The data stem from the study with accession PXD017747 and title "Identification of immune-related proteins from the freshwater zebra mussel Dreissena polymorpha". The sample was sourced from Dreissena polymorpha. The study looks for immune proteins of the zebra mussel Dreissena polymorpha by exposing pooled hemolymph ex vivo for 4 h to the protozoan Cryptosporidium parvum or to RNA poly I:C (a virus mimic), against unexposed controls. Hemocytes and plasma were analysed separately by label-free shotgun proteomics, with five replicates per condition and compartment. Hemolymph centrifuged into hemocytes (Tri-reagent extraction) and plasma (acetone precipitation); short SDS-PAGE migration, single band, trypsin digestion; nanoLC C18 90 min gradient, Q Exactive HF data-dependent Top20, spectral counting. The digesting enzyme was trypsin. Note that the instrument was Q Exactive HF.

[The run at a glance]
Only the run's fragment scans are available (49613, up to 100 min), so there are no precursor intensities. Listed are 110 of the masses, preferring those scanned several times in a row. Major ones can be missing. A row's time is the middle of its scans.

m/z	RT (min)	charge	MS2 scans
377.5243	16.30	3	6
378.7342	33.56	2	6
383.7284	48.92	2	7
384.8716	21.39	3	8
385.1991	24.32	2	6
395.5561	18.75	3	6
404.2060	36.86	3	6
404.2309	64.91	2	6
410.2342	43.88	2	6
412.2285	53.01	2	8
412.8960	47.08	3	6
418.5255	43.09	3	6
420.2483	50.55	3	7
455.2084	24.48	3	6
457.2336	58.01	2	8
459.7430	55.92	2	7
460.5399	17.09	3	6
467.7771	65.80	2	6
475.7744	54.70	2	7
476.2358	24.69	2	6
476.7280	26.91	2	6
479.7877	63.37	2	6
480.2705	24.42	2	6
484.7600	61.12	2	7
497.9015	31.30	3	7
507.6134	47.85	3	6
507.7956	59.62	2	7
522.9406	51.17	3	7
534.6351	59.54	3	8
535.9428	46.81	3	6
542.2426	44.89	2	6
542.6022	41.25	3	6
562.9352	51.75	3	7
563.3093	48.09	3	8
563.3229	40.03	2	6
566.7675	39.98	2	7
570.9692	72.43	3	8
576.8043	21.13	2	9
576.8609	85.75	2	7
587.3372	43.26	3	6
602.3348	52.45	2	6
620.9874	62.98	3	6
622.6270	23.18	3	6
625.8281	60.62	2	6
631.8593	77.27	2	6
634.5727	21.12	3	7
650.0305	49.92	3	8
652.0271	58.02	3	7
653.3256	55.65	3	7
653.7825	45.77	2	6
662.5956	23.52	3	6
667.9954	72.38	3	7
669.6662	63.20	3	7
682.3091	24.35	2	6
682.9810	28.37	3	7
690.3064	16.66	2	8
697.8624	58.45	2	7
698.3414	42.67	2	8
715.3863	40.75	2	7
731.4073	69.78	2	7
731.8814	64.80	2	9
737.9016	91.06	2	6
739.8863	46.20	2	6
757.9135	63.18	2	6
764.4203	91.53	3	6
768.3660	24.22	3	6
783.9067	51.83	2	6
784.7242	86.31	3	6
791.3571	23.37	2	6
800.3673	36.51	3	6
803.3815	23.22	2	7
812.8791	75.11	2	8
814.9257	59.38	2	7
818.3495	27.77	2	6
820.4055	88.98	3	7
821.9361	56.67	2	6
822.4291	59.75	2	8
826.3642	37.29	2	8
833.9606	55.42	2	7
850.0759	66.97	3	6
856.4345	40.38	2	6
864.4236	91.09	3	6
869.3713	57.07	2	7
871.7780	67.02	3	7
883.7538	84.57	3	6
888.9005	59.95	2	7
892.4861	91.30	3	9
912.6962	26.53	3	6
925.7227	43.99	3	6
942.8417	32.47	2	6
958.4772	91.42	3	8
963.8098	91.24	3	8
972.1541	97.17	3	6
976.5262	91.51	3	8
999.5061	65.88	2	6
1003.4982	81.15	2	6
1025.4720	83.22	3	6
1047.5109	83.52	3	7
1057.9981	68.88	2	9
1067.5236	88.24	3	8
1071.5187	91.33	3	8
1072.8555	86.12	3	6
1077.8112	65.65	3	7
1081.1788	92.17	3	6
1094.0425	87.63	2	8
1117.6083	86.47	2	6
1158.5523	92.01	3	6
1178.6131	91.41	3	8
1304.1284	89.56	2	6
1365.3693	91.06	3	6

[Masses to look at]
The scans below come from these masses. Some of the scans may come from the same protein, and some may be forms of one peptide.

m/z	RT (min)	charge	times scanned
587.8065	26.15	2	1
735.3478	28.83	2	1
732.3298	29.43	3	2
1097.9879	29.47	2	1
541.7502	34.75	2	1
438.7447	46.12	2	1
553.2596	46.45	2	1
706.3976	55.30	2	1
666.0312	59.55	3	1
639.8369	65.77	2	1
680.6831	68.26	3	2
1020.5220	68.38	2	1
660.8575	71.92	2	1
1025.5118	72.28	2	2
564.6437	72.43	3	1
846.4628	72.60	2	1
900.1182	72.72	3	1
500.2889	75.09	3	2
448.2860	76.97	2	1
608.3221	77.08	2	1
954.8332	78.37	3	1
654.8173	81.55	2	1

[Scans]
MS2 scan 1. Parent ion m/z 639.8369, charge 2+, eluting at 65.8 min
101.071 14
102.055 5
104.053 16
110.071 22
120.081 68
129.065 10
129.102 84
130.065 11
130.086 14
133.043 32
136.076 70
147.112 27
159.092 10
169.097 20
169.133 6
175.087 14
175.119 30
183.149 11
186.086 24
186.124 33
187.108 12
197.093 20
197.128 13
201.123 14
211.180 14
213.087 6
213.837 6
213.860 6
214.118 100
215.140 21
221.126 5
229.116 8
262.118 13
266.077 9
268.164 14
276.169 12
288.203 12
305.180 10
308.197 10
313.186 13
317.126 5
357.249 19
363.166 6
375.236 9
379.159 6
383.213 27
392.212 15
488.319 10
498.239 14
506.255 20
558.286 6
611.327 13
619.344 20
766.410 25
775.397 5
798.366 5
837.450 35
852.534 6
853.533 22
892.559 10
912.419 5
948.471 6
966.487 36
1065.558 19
Best candidate: VNVEAFLNSGTK, 99%
From: Uncharacterized protein (DPMN_133599, A0A9D4FY73)
Matched peaks: 102.055 is immonium E, 120.081 is immonium F, 129.102 is y1-H2O, 130.086 is y1-NH3, 147.112 is y1, 186.124 is a2, 197.093 is b2-NH3, 214.118 is b2, 305.180 is y3, 313.186 is b3, 392.212 is y4, 506.255 is y5, 619.344 is y6, 766.410 is y7, 837.450 is y8, 948.471 is y9-H2O, 966.487 is y9, 1065.558 is y10

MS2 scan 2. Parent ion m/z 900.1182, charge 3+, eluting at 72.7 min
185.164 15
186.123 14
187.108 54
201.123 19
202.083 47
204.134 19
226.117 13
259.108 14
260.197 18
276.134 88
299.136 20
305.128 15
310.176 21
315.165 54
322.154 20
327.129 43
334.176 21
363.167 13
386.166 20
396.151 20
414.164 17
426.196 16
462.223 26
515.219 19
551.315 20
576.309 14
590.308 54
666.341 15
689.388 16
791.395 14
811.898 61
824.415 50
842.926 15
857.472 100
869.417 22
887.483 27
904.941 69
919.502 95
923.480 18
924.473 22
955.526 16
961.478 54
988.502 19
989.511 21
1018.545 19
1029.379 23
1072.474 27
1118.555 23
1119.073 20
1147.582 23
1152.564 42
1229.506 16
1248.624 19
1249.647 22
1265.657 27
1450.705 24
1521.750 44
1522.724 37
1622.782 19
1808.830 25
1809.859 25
Best candidate: SVFQSNLLADTGSETEVPRDLQYK as its M+1 isotope, 98%
From: Uncharacterized protein (DPMN_107573, A0A9D4QJZ5)
Matched peaks: 187.108 is b2, 310.176 is y2, 315.165 is internal SNL, 334.176 is b3, 363.167 is internal FQS, 551.315 is y4, 666.341 is y5, 811.898 is y14 2+, 869.417 is y15 2+, 904.941 is y16 2+, 919.502 is y7, 961.478 is y17 2+, 1118.555 is y20 2+, 1521.750 is y13, 1622.782 is y14, 1808.830 is y16

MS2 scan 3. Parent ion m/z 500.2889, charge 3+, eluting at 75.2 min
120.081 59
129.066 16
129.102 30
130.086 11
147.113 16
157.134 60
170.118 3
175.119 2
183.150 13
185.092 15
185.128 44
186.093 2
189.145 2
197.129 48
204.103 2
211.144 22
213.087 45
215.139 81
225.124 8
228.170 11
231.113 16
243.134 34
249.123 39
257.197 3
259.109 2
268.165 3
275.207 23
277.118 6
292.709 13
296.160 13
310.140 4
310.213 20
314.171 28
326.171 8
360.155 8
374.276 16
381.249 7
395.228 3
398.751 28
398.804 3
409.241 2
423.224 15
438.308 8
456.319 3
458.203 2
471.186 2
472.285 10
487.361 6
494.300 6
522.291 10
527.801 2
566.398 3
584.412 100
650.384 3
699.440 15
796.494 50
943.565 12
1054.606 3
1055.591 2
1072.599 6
Best candidate: EIALEFPDPLVKK, 99%
From: Sema domain-containing protein (DPMN_105722, A0A9D4K3P0)
Matched peaks: 120.081 is immonium F, 129.102 is y1-H2O, 130.086 is y1-NH3, 147.113 is y1, 157.134 is internal IA-CO, 183.150 is internal PL-CO, 185.092 is internal PD-CO, 185.128 is internal IA, 211.144 is internal PL, 213.087 is internal PD, 215.139 is a2, 225.124 is b2-H2O, 228.170 is internal VK, 243.134 is b2, 249.123 is internal EF-CO, 257.197 is y2-H2O, 259.109 is internal EF-H2O, 275.207 is y2, 277.118 is internal EF, 292.709 is y5 2+, 296.160 is b3-H2O, 310.140 is internal PDP, 310.213 is internal PLV, 314.171 is b3, 326.171 is internal DPL, 360.155 is internal FPD, 374.276 is y3, 398.751 is y7 2+, 409.241 is b4-H2O, 423.224 is internal PDPL, 438.308 is internal PLVK, 472.285 is y8 2+, 487.361 is y4, 522.291 is internal PDPLV, 527.801 is y9-H2O 2+, 584.412 is y5, 650.384 is internal PDPLVK, 699.440 is y6, 796.494 is y7, 943.565 is y8, 1072.599 is y9

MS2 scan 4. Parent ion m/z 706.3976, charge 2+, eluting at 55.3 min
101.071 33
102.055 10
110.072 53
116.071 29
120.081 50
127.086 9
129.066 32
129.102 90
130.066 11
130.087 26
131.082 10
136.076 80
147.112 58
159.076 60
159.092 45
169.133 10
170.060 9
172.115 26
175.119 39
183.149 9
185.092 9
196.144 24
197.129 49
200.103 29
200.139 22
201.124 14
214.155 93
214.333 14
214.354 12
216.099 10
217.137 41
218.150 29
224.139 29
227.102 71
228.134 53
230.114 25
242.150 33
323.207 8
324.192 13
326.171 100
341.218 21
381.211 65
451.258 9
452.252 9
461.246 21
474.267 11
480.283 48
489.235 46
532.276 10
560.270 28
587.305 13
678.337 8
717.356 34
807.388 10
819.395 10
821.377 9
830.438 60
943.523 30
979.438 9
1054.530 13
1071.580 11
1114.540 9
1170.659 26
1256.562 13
Best candidate: QIVQILNENNVK, 99%
From: Thioredoxin domain-containing protein (DPMN_067143, A0A9D4BTD9)
Matched peaks: 101.071 is a1, 102.055 is immonium E, 129.102 is y1-H2O, 130.087 is y1-NH3, 147.112 is y1, 214.155 is a2, 224.139 is b2-H2O, 242.150 is b2, 323.207 is b3-H2O, 324.192 is b3-NH3, 341.218 is b3, 452.252 is b4-NH3, 474.267 is y4, 717.356 is y6, 830.438 is y7, 943.523 is y8, 1071.580 is y9, 1170.659 is y10

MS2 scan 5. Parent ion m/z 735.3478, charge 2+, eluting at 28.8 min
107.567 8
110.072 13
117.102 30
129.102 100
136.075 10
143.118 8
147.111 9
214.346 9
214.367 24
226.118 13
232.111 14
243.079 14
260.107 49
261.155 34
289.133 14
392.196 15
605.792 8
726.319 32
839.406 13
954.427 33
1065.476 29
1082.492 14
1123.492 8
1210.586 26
Best candidate: VC(cam)KQDLGGGYMNK, 99%
From: Sema domain-containing protein (DPMN_105722, A0A9D4K3P0)
Matched peaks: 129.102 is y1-H2O, 136.075 is immonium Y, 147.111 is y1, 232.111 is a2, 260.107 is b2, 261.155 is y2, 289.133 is internal C(cam)K, 392.196 is y3, 605.792 is y11 2+, 726.319 is y7, 839.406 is y8, 954.427 is y9, 1065.476 is y10-NH3, 1082.492 is y10, 1210.586 is y11

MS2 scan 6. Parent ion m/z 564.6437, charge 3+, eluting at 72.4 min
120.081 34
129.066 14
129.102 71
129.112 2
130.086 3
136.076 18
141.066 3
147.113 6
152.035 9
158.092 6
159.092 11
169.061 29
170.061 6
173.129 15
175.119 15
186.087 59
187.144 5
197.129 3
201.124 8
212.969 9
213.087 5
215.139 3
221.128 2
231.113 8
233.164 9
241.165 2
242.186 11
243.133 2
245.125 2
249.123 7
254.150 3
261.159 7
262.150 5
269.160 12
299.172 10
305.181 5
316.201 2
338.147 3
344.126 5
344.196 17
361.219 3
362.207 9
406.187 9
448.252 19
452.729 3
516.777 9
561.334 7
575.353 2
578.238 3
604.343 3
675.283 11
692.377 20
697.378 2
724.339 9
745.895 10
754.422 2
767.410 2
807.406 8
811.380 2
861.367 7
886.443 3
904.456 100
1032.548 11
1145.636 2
Best candidate: GQLFTLKPDMLSVSR, 99%
From: glycine--tRNA ligase (DPMN_058679, A0A9D4C2M6)
Matched peaks: 120.081 is immonium F, 129.112 is immonium R, 158.092 is a2, 169.061 is b2-NH3, 173.129 is internal LS-CO, 175.119 is y1, 186.087 is b2, 187.144 is internal TL-CO, 197.129 is internal TL-H2O, 201.124 is internal LS, 213.087 is internal PD, 215.139 is internal TL, 221.128 is internal FT-CO, 231.113 is internal FT-H2O, 233.164 is internal LF-CO, 242.186 is internal LK, 245.125 is y2-NH3, 249.123 is internal FT, 261.159 is internal LF, 262.150 is y2, 299.172 is b3, 344.126 is internal PDM, 344.196 is y3-NH3, 361.219 is y3, 362.207 is internal LFT, 448.252 is y4, 452.729 is y8 2+, 516.777 is y9 2+, 561.334 is y5, 692.377 is y6, 697.378 is y12 2+, 807.406 is y7, 886.443 is y8-H2O, 904.456 is y8, 1032.548 is y9, 1145.636 is y10

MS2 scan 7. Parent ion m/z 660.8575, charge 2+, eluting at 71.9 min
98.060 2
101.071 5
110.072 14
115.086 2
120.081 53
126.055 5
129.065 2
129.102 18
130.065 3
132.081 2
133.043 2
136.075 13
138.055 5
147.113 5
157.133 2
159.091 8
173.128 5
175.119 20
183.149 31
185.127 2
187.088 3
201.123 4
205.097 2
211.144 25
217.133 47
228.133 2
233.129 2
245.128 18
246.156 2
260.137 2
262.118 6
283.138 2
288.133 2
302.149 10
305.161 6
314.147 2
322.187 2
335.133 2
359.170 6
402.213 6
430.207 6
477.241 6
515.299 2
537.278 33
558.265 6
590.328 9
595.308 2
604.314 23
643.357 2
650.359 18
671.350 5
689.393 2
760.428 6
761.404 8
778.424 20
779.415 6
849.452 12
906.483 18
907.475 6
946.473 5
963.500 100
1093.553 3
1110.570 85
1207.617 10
Best candidate: LPFGGAQIGSAFR, 99%
From: glycine--tRNA ligase (DPMN_058679, A0A9D4C2M6)
Matched peaks: 101.071 is immonium Q, 120.081 is immonium F, 129.065 is internal GA, 175.119 is y1, 183.149 is a2, 205.097 is internal FG, 211.144 is b2, 217.133 is internal PF-CO, 245.128 is internal PF, 262.118 is internal FGG, 302.149 is internal PFG, 305.161 is y2-NH3, 314.147 is internal GGAQ, 322.187 is y2, 359.170 is internal PFGG, 430.207 is internal PFGGA, 537.278 is y5, 558.265 is internal PFGGAQ, 595.308 is y12-H2O 2+, 604.314 is y12 2+, 643.357 is a7, 650.359 is y6, 671.350 is b7, 778.424 is y7, 849.452 is y8, 906.483 is y9, 946.473 is y10-NH3, 963.500 is y10, 1093.553 is y11-NH3, 1110.570 is y11, 1207.617 is y12
Probably mixed in: YGNIGIAGSPYQAVISGTGR [z=3] - 335.133 is b3, 477.241 is y5, 590.328 is y6, 689.393 is y7, 760.428 is y8

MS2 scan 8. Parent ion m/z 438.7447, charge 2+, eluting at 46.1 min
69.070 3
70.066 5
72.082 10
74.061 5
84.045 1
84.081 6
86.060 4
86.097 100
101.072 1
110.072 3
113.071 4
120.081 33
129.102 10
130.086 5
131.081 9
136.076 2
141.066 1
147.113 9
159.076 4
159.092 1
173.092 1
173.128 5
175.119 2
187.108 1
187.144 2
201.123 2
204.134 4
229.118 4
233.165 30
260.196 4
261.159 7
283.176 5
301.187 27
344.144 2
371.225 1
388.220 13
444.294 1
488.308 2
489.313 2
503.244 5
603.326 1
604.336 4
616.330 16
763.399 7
Best candidate: IFLDSPGK, 99%
From: UDP-N-acetylglucosamine diphosphorylase (DPMN_012763, A0A9D4N328)
Matched peaks: 70.066 is immonium P, 84.081 is immonium K-NH3, 86.097 is immonium L/I, 120.081 is immonium F, 129.102 is y1-H2O, 130.086 is y1-NH3, 147.113 is y1, 187.108 is y2-NH3, 201.123 is internal LD-CO, 204.134 is y2, 229.118 is internal LD, 233.165 is a2, 261.159 is b2, 283.176 is y3-H2O, 301.187 is y3, 388.220 is y4, 503.244 is y5, 616.330 is y6, 763.399 is y7

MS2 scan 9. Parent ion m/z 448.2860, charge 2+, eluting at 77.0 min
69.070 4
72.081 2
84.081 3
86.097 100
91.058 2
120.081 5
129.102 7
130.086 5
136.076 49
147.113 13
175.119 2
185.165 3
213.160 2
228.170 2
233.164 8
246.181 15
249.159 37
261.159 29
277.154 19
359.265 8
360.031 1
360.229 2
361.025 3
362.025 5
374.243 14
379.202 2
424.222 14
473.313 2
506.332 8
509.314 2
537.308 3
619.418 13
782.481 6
Best candidate: IYLFLVK, 95%
From: glycine--tRNA ligase (DPMN_058679, A0A9D4C2M6)
Matched peaks: 72.081 is immonium V, 84.081 is immonium K-NH3, 86.097 is immonium L/I, 120.081 is immonium F, 129.102 is y1-H2O, 130.086 is y1-NH3, 136.076 is immonium Y, 147.113 is y1, 185.165 is internal LV-CO, 213.160 is internal LV, 228.170 is y2-H2O, 233.164 is internal LF-CO, 246.181 is y2, 249.159 is a2, 261.159 is internal LF, 277.154 is b2, 359.265 is y3, 360.229 is internal FLV, 374.243 is internal LFL, 424.222 is internal YLF, 473.313 is internal LFLV, 506.332 is y4, 509.314 is a4, 537.308 is b4, 619.418 is y5, 782.481 is y6

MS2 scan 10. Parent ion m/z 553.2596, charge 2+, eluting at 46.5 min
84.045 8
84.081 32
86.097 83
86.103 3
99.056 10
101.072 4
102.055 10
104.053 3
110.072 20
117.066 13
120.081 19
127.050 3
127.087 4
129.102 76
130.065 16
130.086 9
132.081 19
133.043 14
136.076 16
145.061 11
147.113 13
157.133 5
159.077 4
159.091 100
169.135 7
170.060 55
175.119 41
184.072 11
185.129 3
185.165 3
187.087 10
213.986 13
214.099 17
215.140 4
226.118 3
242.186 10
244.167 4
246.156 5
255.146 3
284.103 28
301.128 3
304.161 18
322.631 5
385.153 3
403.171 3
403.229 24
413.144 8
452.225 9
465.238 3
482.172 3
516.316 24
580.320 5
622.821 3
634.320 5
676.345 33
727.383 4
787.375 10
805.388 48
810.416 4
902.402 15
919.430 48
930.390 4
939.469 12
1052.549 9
Best candidate: WNEC(cam)LVER, 99%
From: Uncharacterized protein (DPMN_119458, A0A9D4GJC3)
Matched peaks: 84.045 is immonium E-H2O, 86.097 is immonium L/I, 102.055 is immonium E, 133.043 is immonium C(cam), 159.091 is immonium W, 175.119 is y1, 284.103 is b2-NH3, 301.128 is b2, 304.161 is y2, 403.229 is y3, 413.144 is b3-NH3, 516.316 is y4, 676.345 is y5, 787.375 is y6-H2O, 805.388 is y6, 902.402 is y7-NH3, 919.430 is y7

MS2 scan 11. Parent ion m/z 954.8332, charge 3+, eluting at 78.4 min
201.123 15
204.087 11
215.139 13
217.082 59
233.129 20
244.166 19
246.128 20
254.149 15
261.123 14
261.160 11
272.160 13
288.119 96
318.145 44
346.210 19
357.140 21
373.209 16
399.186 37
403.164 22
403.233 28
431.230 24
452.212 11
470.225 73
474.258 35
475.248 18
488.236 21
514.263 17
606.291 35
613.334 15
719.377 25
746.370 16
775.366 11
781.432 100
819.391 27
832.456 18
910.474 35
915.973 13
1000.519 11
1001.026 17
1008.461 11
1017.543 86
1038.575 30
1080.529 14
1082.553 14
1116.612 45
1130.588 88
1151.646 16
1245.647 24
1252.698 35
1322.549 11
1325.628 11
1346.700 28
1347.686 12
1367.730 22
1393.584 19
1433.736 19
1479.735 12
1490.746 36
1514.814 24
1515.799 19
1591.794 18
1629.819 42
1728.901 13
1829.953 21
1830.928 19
Best candidate: TDAISIPYGITVDFDTLKEPHSATLR as its M+2 isotope, 99%
From: a variant or close relative of glycine--tRNA ligase (DPMN_058679, A0A9D4C2M6)
Matched peaks: 201.123 is internal IS, 215.139 is internal IT, 217.082 is b2, 233.129 is internal PY-CO, 254.149 is internal AIS-H2O, 261.123 is internal PY, 272.160 is internal AIS, 288.119 is b3, 318.145 is internal PYG, 373.209 is internal SATL, 431.230 is internal IPYG, 470.225 is b5-H2O, 488.236 is b5, 781.432 is y7, 910.474 is y8, 1000.519 is y18 2+, 1001.026 is y18 2+ iso1, 1038.575 is y9, 1080.529 is b20-NH3 2+, 1130.588 is y20 2+, 1151.646 is y10, 1252.698 is y11, 1346.700 is b13, 1367.730 is y12, 1514.814 is y13, 1629.819 is y14, 1728.901 is y15, 1829.953 is y16

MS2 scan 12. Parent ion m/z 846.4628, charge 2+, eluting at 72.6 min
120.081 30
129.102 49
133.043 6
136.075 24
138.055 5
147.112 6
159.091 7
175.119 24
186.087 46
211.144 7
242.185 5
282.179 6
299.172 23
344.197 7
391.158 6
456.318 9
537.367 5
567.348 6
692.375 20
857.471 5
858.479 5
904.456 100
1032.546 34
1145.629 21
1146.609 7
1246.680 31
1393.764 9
Same neutral mass as scan 6, at another charge and at about the same time. Recurring here: that scan's b2, b3, y1, y6, y8, y9 and y10.
Best candidate: GQLFTLKPDMLSVSR, 99%
From: glycine--tRNA ligase (DPMN_058679, A0A9D4C2M6)
Matched peaks: 120.081 is immonium F, 175.119 is y1, 186.087 is b2, 242.185 is internal LK, 299.172 is b3, 692.375 is y6, 904.456 is y8, 1032.546 is y9, 1145.629 is y10, 1246.680 is y11

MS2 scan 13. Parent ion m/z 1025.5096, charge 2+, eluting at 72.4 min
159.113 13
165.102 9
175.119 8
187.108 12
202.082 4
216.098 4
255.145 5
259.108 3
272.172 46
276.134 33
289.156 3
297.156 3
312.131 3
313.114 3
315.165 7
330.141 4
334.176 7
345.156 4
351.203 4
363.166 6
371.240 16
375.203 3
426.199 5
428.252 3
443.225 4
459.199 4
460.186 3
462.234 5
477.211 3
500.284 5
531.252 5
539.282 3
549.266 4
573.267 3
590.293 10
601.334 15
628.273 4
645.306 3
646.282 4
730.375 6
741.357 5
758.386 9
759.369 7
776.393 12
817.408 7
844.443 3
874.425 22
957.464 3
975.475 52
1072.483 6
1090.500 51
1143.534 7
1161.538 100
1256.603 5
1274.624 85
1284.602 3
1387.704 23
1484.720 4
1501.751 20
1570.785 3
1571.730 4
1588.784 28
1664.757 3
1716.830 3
Best candidate: SVFQSNLLADTGSETEVPR, 99%
From: Uncharacterized protein (DPMN_107573, A0A9D4QJZ5)
Matched peaks: 159.113 is a2, 175.119 is y1, 187.108 is b2, 202.082 is internal SN, 216.098 is internal QS, 255.145 is y2-NH3, 272.172 is y2, 276.134 is internal FQ, 297.156 is internal SNL-H2O, 312.131 is internal QSN-H2O, 315.165 is internal SNL, 330.141 is internal QSN, 334.176 is b3, 345.156 is internal FQS-H2O, 363.166 is internal FQS, 371.240 is y3, 375.203 is internal VFQ, 428.252 is internal SNLL, 443.225 is internal QSNL, 462.234 is b4, 477.211 is internal FQSN, 500.284 is y4, 531.252 is b5-H2O, 549.266 is b5, 601.334 is y5, 646.282 is b6-NH3, 730.375 is y6, 758.386 is b7-H2O, 759.369 is b7-NH3, 776.393 is b7, 817.408 is y7, 874.425 is y8, 957.464 is y9-H2O, 975.475 is y9, 1072.483 is y10-H2O, 1090.500 is y10, 1143.534 is y11-H2O, 1161.538 is y11, 1256.603 is y12-H2O, 1274.624 is y12, 1387.704 is y13, 1484.720 is y14-NH3, 1501.751 is y14, 1588.784 is y15, 1716.830 is y16

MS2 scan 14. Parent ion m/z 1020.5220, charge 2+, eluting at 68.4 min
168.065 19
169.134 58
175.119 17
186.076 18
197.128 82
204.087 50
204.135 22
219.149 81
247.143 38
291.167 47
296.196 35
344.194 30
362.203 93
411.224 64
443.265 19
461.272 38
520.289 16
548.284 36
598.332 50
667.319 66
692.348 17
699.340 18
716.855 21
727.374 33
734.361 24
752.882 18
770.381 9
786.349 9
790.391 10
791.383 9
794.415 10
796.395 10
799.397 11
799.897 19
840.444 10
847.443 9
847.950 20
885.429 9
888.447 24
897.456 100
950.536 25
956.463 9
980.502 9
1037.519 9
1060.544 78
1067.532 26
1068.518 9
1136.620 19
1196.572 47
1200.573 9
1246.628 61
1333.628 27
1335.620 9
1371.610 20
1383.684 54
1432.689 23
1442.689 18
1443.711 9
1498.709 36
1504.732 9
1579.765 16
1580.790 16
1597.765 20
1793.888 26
Best candidate: FVPVVDHWGYIEHVASGK, 99%
From: Uncharacterized protein (DPMN_107573, A0A9D4QJZ5)
Matched peaks: 169.134 is internal VP-CO, 197.128 is internal VP, 204.135 is y2, 219.149 is a2, 247.143 is b2, 291.167 is y3, 296.196 is internal VPV, 344.194 is b3, 362.203 is y4, 411.224 is internal PVVD, 443.265 is b4, 461.272 is y5, 548.284 is internal PVVDH, 598.332 is y6, 692.348 is y12 2+, 727.374 is y7, 734.361 is internal PVVDHW, 790.391 is b13 2+, 794.415 is b7, 799.397 is y14 2+, 799.897 is y14 2+ iso1, 840.444 is y8, 888.447 is y16-H2O 2+, 897.456 is y16 2+, 980.502 is b8, 1037.519 is b9, 1060.544 is y10, 1200.573 is b10, 1246.628 is y11, 1383.684 is y12, 1442.689 is b12, 1498.709 is y13, 1579.765 is b13, 1597.765 is y14, 1793.888 is y16

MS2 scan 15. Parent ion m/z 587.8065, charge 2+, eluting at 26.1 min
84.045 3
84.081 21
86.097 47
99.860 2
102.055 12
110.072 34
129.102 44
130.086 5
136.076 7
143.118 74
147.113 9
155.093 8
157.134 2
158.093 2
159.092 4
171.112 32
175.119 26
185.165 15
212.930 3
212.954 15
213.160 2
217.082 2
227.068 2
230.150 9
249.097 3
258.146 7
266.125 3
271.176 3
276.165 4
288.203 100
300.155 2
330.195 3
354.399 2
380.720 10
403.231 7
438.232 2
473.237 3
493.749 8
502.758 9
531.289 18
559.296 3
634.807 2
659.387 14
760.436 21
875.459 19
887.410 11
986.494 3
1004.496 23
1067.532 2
Best candidate: GLEDTKQDLR, 99%
From: Uncharacterized protein (DPMN_133599, A0A9D4FY73)
Matched peaks: 84.045 is immonium E-H2O, 84.081 is immonium K-NH3, 86.097 is immonium L/I, 102.055 is immonium E, 143.118 is a2, 158.093 is y1-NH3, 171.112 is b2, 175.119 is y1, 217.082 is internal DT, 230.150 is internal TK, 271.176 is y2-NH3, 288.203 is y2, 300.155 is b3, 330.195 is y5 2+, 380.720 is y6 2+, 403.231 is y3, 438.232 is y7 2+, 473.237 is internal DTKQ, 493.749 is y8-H2O 2+, 502.758 is y8 2+, 531.289 is y4, 559.296 is y9 2+, 659.387 is y5, 760.436 is y6, 875.459 is y7, 887.410 is b8, 986.494 is y8-H2O, 1004.496 is y8

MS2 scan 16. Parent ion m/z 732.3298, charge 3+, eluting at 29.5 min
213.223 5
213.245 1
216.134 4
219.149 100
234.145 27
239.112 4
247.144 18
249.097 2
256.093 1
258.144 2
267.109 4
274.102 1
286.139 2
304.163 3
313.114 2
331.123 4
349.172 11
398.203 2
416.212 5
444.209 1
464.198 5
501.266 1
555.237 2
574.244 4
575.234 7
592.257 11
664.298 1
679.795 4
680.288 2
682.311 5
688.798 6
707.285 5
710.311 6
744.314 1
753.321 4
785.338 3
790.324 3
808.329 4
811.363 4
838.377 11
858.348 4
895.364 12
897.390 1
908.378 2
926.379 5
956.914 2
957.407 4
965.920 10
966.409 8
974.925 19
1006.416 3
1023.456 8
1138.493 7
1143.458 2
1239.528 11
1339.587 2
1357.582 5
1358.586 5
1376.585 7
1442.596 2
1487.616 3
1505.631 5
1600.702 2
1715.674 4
Best candidate: FVGTDGIEHTDKSTDQDDSK, 99%
From: Sema domain-containing protein (DPMN_105722, A0A9D4K3P0)
Matched peaks: 216.134 is y2-H2O, 219.149 is a2, 234.145 is y2, 239.112 is internal HT, 247.144 is b2, 249.097 is internal EH-H2O, 256.093 is internal GTD-H2O, 258.144 is internal VGT, 267.109 is internal EH, 274.102 is internal GTD, 286.139 is internal DGI, 304.163 is b3, 331.123 is internal GTDG, 349.172 is y3, 464.198 is y4, 574.244 is y5-H2O, 575.234 is y5-NH3, 592.257 is y5, 679.795 is y12-H2O 2+, 680.288 is y12-NH3 2+, 688.798 is y12 2+, 707.285 is y6, 744.314 is y13-H2O 2+, 753.321 is y13 2+, 790.324 is y7-H2O, 808.329 is y7, 838.377 is y15 2+, 895.364 is y8, 965.920 is y18-H2O 2+, 966.409 is y18-NH3 2+, 974.925 is y18 2+, 1023.456 is y9, 1138.493 is y10, 1239.528 is y11, 1358.586 is y12-H2O, 1376.585 is y12, 1487.616 is y13-H2O, 1505.631 is y13, 1600.702 is y14-H2O

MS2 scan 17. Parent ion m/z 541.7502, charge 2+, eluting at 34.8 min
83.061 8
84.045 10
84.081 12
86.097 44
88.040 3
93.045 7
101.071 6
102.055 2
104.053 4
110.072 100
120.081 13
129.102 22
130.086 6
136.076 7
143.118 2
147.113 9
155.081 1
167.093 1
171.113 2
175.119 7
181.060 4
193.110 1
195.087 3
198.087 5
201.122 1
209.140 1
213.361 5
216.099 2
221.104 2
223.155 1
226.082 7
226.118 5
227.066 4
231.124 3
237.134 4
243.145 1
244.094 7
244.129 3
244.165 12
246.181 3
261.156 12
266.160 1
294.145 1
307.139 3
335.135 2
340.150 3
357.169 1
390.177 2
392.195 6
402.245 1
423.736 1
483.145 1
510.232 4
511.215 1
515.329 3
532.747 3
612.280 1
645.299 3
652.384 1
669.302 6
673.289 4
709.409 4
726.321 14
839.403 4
Relative to scan 5, this peptide measures about 387.20 Da lighter. The peaks in common include that scan's y1, y2, y3, y7 and y8.
Best candidate: QDLGGGYMNK, 99%
From: Sema domain-containing protein (DPMN_105722, A0A9D4K3P0)
Matched peaks: 84.045 is immonium Q-NH3, 84.081 is immonium K-NH3, 86.097 is immonium L/I, 88.040 is immonium D, 101.071 is a1, 104.053 is immonium M, 129.102 is y1-H2O, 130.086 is y1-NH3, 136.076 is immonium Y, 147.113 is y1, 216.099 is a2, 226.082 is b2-H2O, 227.066 is b2-NH3, 243.145 is y2-H2O, 244.094 is b2, 244.129 is y2-NH3, 261.156 is y2, 335.135 is internal GGGY, 340.150 is b3-NH3, 392.195 is y3, 510.232 is b6-H2O, 511.215 is b6-NH3, 532.747 is prec-H2O 2+, 612.280 is y5, 669.302 is y6, 673.289 is b7-H2O, 726.321 is y7, 839.403 is y8

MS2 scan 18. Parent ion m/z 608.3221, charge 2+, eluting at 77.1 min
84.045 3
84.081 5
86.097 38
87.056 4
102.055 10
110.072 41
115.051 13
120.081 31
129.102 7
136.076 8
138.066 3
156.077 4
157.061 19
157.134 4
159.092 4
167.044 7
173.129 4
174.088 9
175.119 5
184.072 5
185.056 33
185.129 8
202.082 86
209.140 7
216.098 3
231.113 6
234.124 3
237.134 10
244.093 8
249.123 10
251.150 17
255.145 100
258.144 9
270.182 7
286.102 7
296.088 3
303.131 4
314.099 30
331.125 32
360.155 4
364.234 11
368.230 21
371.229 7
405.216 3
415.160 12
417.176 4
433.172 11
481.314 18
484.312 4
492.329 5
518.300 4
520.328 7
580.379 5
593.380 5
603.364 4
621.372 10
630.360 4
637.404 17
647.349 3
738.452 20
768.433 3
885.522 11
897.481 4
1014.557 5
Best candidate: SNEFTGVLLHV, 99%
From: C1q domain-containing protein (DPMN_181564, A0A9D4I4I8)
Matched peaks: 84.045 is immonium E-H2O, 86.097 is immonium L/I, 87.056 is immonium N, 102.055 is immonium E, 110.072 is immonium H, 120.081 is immonium F, 174.088 is a2, 184.072 is b2-H2O, 185.056 is b2-NH3, 202.082 is b2, 216.098 is internal NE-CO, 231.113 is internal FT-H2O, 237.134 is y2-H2O, 244.093 is internal NE, 249.123 is internal FT, 251.150 is internal LH, 255.145 is y2, 258.144 is internal TGV, 270.182 is internal GVL, 303.131 is a3, 314.099 is b3-NH3, 331.125 is b3, 364.234 is internal LLH, 368.230 is y3, 371.229 is internal TGVL, 405.216 is internal FTGV, 481.314 is y4, 580.379 is y5, 637.404 is y6, 738.452 is y7, 885.522 is y8, 1014.557 is y9

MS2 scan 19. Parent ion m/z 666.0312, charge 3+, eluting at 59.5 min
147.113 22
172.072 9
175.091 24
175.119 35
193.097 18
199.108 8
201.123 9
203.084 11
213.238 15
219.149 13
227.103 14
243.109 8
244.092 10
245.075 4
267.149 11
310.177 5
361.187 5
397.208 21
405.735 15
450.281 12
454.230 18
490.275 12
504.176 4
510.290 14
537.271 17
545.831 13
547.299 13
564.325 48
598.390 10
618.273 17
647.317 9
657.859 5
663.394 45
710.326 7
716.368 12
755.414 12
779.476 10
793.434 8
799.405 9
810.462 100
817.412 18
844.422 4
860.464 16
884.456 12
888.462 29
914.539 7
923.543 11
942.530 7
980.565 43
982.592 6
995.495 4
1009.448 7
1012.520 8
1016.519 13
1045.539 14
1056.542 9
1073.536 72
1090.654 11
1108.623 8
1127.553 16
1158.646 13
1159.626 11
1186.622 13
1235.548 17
Best candidate: GYLRPETAQGIFVNFKR, 99%
From: glycine--tRNA ligase (DPMN_058679, A0A9D4C2M6)
Matched peaks: 175.119 is y1, 193.097 is a2, 199.108 is internal PE-CO, 203.084 is b2-H2O, 227.103 is internal PE, 361.187 is internal FVN, 405.735 is y6 2+, 450.281 is y3, 490.275 is b4, 537.271 is b10 2+, 547.299 is y4-NH3, 564.325 is y4, 663.394 is y5, 716.368 is b6, 793.434 is y6-NH3, 799.405 is b7-H2O, 810.462 is y6, 817.412 is b7, 860.464 is a8, 888.462 is b8, 923.543 is y7, 980.565 is y8, 1016.519 is b9, 1045.539 is a10, 1073.536 is b10, 1108.623 is y9, 1186.622 is b11

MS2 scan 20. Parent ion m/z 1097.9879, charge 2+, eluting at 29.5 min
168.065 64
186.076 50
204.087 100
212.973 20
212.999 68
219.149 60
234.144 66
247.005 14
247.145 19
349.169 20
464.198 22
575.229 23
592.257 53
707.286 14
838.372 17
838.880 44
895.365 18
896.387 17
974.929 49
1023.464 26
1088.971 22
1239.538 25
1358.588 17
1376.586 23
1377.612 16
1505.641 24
The same neutral mass as scan 16, in a different charge state and at about the same time. The peaks in common include scan 16's y6, y8, y9, y11, y12, y13, y15 2+ and y18 2+.
Best candidate: FVGTDGIEHTDKSTDQDDSK, 99%
From: Sema domain-containing protein (DPMN_105722, A0A9D4K3P0)
Matched peaks: 219.149 is a2, 234.144 is y2, 247.145 is b2, 349.169 is y3, 464.198 is y4, 575.229 is y5-NH3, 592.257 is y5, 707.286 is y6, 838.372 is y15 2+, 895.365 is y8, 974.929 is y18 2+, 1023.464 is y9, 1088.971 is prec-H2O 2+, 1239.538 is y11, 1358.588 is y12-H2O, 1376.586 is y12, 1505.641 is y13

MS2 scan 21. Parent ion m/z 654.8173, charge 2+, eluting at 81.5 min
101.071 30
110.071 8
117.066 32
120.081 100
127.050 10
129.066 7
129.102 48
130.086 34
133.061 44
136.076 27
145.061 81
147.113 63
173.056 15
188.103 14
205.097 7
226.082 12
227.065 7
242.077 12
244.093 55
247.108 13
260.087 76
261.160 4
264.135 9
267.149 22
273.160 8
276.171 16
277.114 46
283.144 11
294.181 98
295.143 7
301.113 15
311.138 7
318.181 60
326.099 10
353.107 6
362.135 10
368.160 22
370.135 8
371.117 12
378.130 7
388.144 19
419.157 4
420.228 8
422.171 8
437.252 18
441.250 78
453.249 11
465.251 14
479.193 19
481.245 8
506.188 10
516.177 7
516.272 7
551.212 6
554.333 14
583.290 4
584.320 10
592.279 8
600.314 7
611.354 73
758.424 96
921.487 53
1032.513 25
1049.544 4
Best candidate: SGDQYFGLFFK, 99%
From: Sema domain-containing protein (DPMN_105722, A0A9D4K3P0)
Matched peaks: 101.071 is immonium Q, 117.066 is a2, 120.081 is immonium F, 127.050 is b2-H2O, 129.102 is y1-H2O, 130.086 is y1-NH3, 136.076 is immonium Y, 145.061 is b2, 147.113 is y1, 173.056 is internal GD, 205.097 is internal FG, 242.077 is b3-H2O, 244.093 is internal DQ, 260.087 is b3, 261.160 is internal LF, 267.149 is internal FF-CO, 276.171 is y2-H2O, 283.144 is internal YF-CO, 294.181 is y2, 295.143 is internal FF, 301.113 is internal GDQ, 311.138 is internal YF, 318.181 is internal FGL, 368.160 is internal YFG, 370.135 is b4-H2O, 371.117 is b4-NH3, 388.144 is b4, 441.250 is y3, 465.251 is internal FGLF, 481.245 is internal YFGL, 551.212 is b5, 554.333 is y4, 611.354 is y5, 758.424 is y6, 921.487 is y7, 1032.513 is y8-NH3, 1049.544 is y8

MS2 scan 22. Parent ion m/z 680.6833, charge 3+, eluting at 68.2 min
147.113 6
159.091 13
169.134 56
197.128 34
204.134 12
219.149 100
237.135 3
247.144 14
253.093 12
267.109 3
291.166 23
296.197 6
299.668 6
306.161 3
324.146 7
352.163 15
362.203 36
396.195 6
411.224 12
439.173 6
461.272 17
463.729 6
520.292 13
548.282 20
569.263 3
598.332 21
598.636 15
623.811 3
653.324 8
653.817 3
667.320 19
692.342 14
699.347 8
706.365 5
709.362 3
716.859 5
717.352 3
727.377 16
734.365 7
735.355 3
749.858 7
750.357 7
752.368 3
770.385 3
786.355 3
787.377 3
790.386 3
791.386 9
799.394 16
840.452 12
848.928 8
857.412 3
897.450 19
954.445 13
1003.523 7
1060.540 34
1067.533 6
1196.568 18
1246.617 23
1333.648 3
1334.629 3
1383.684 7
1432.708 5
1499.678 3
The same neutral mass as scan 14, at another charge and at about the same time. The peaks in common include that scan's y7, y8, y10, y11, y12, y12 2+, y14 2+ and y16 2+.
Best candidate: FVPVVDHWGYIEHVASGK, 99%
From: Uncharacterized protein (DPMN_107573, A0A9D4QJZ5)
Matched peaks: 147.113 is y1, 159.091 is immonium W, 169.134 is internal VP-CO, 197.128 is internal VP, 204.134 is y2, 219.149 is a2, 237.135 is internal HV, 247.144 is b2, 253.093 is internal DH, 267.109 is internal EH, 291.166 is y3, 296.197 is internal VPV, 299.668 is y6 2+, 324.146 is internal HW, 352.163 is internal VDH, 362.203 is y4, 411.224 is internal PVVD, 439.173 is internal DHW, 461.272 is y5, 548.282 is internal PVVDH, 598.332 is y6, 598.636 is y16 3+, 623.811 is y11 2+, 692.342 is y12 2+, 709.362 is y7-H2O, 727.377 is y7, 734.365 is internal PVVDHW, 749.858 is y13 2+, 750.357 is y13 2+ iso1, 790.386 is b13 2+, 799.394 is y14 2+, 840.452 is y8, 848.928 is y15 2+, 897.450 is y16 2+, 1003.523 is y9, 1060.540 is y10, 1246.617 is y11, 1383.684 is y12

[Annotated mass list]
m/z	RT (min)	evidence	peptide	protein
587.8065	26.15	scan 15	GLEDTKQDLR	Uncharacterized protein (A0A9D4FY73)
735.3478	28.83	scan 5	VC(cam)KQDLGGGYMNK	Sema domain-containing protein (A0A9D4K3P0)
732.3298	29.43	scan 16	FVGTDGIEHTDKSTDQDDSK	Sema domain-containing protein (A0A9D4K3P0)
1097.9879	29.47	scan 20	FVGTDGIEHTDKSTDQDDSK	Sema domain-containing protein (A0A9D4K3P0)
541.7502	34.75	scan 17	QDLGGGYMNK	Sema domain-containing protein (A0A9D4K3P0)
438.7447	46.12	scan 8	IFLDSPGK	UDP-N-acetylglucosamine diphosphorylase (A0A9D4N328)
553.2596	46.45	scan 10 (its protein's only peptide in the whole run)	WNEC(cam)LVER	Uncharacterized protein (A0A9D4GJC3) (rests on one peptide)
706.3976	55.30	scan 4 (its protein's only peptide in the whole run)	QIVQILNENNVK	Thioredoxin domain-containing protein (A0A9D4BTD9) (rests on one peptide)
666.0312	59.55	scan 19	GYLRPETAQGIFVNFKR	glycine--tRNA ligase (A0A9D4C2M6)
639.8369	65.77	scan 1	VNVEAFLNSGTK	Uncharacterized protein (A0A9D4FY73)
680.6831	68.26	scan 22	FVPVVDHWGYIEHVASGK	Uncharacterized protein (A0A9D4QJZ5)
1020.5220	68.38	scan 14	FVPVVDHWGYIEHVASGK	Uncharacterized protein (A0A9D4QJZ5)
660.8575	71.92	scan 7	LPFGGAQIGSAFR	glycine--tRNA ligase (A0A9D4C2M6)
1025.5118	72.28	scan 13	SVFQSNLLADTGSETEVPR	Uncharacterized protein (A0A9D4QJZ5)
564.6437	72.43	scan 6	GQLFTLKPDMLSVSR	glycine--tRNA ligase (A0A9D4C2M6)
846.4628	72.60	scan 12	GQLFTLKPDMLSVSR	glycine--tRNA ligase (A0A9D4C2M6)
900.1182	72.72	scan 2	SVFQSNLLADTGSETEVPRDLQYK as its M+1 isotope	Uncharacterized protein (A0A9D4QJZ5)
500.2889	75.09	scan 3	EIALEFPDPLVKK	Sema domain-containing protein (A0A9D4K3P0)
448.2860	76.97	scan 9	IYLFLVK	glycine--tRNA ligase (A0A9D4C2M6)
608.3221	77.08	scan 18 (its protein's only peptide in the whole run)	SNEFTGVLLHV	C1q domain-containing protein (A0A9D4I4I8) (rests on one peptide)
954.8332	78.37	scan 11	TDAISIPYGITVDFDTLKEPHSATLR as its M+2 isotope	a variant or close relative of glycine--tRNA ligase (A0A9D4C2M6)
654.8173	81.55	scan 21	SGDQYFGLFFK	Sema domain-containing protein (A0A9D4K3P0)

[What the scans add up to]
- Scans 1 and 15: 2 peptides of Uncharacterized protein (DPMN_133599, A0A9D4FY73). These scans cover residues 74-95 of its 106 residues.
- Scans 2, 13, 14 and 22: 3 peptides of Uncharacterized protein (DPMN_107573, A0A9D4QJZ5). These scans cover residues 45-62 and 261-284 of its 301 residues.
- Scans 3, 5, 16, 17, 20 and 21: 5 peptides of Sema domain-containing protein (DPMN_105722, A0A9D4K3P0). These scans cover residues 67-86, 113-125, 133-145 and 177-187 of its 236 residues.
- Scans 6, 7, 9, 11, 12 and 19: 5 peptides of glycine--tRNA ligase (DPMN_058679, A0A9D4C2M6) or of its close relatives.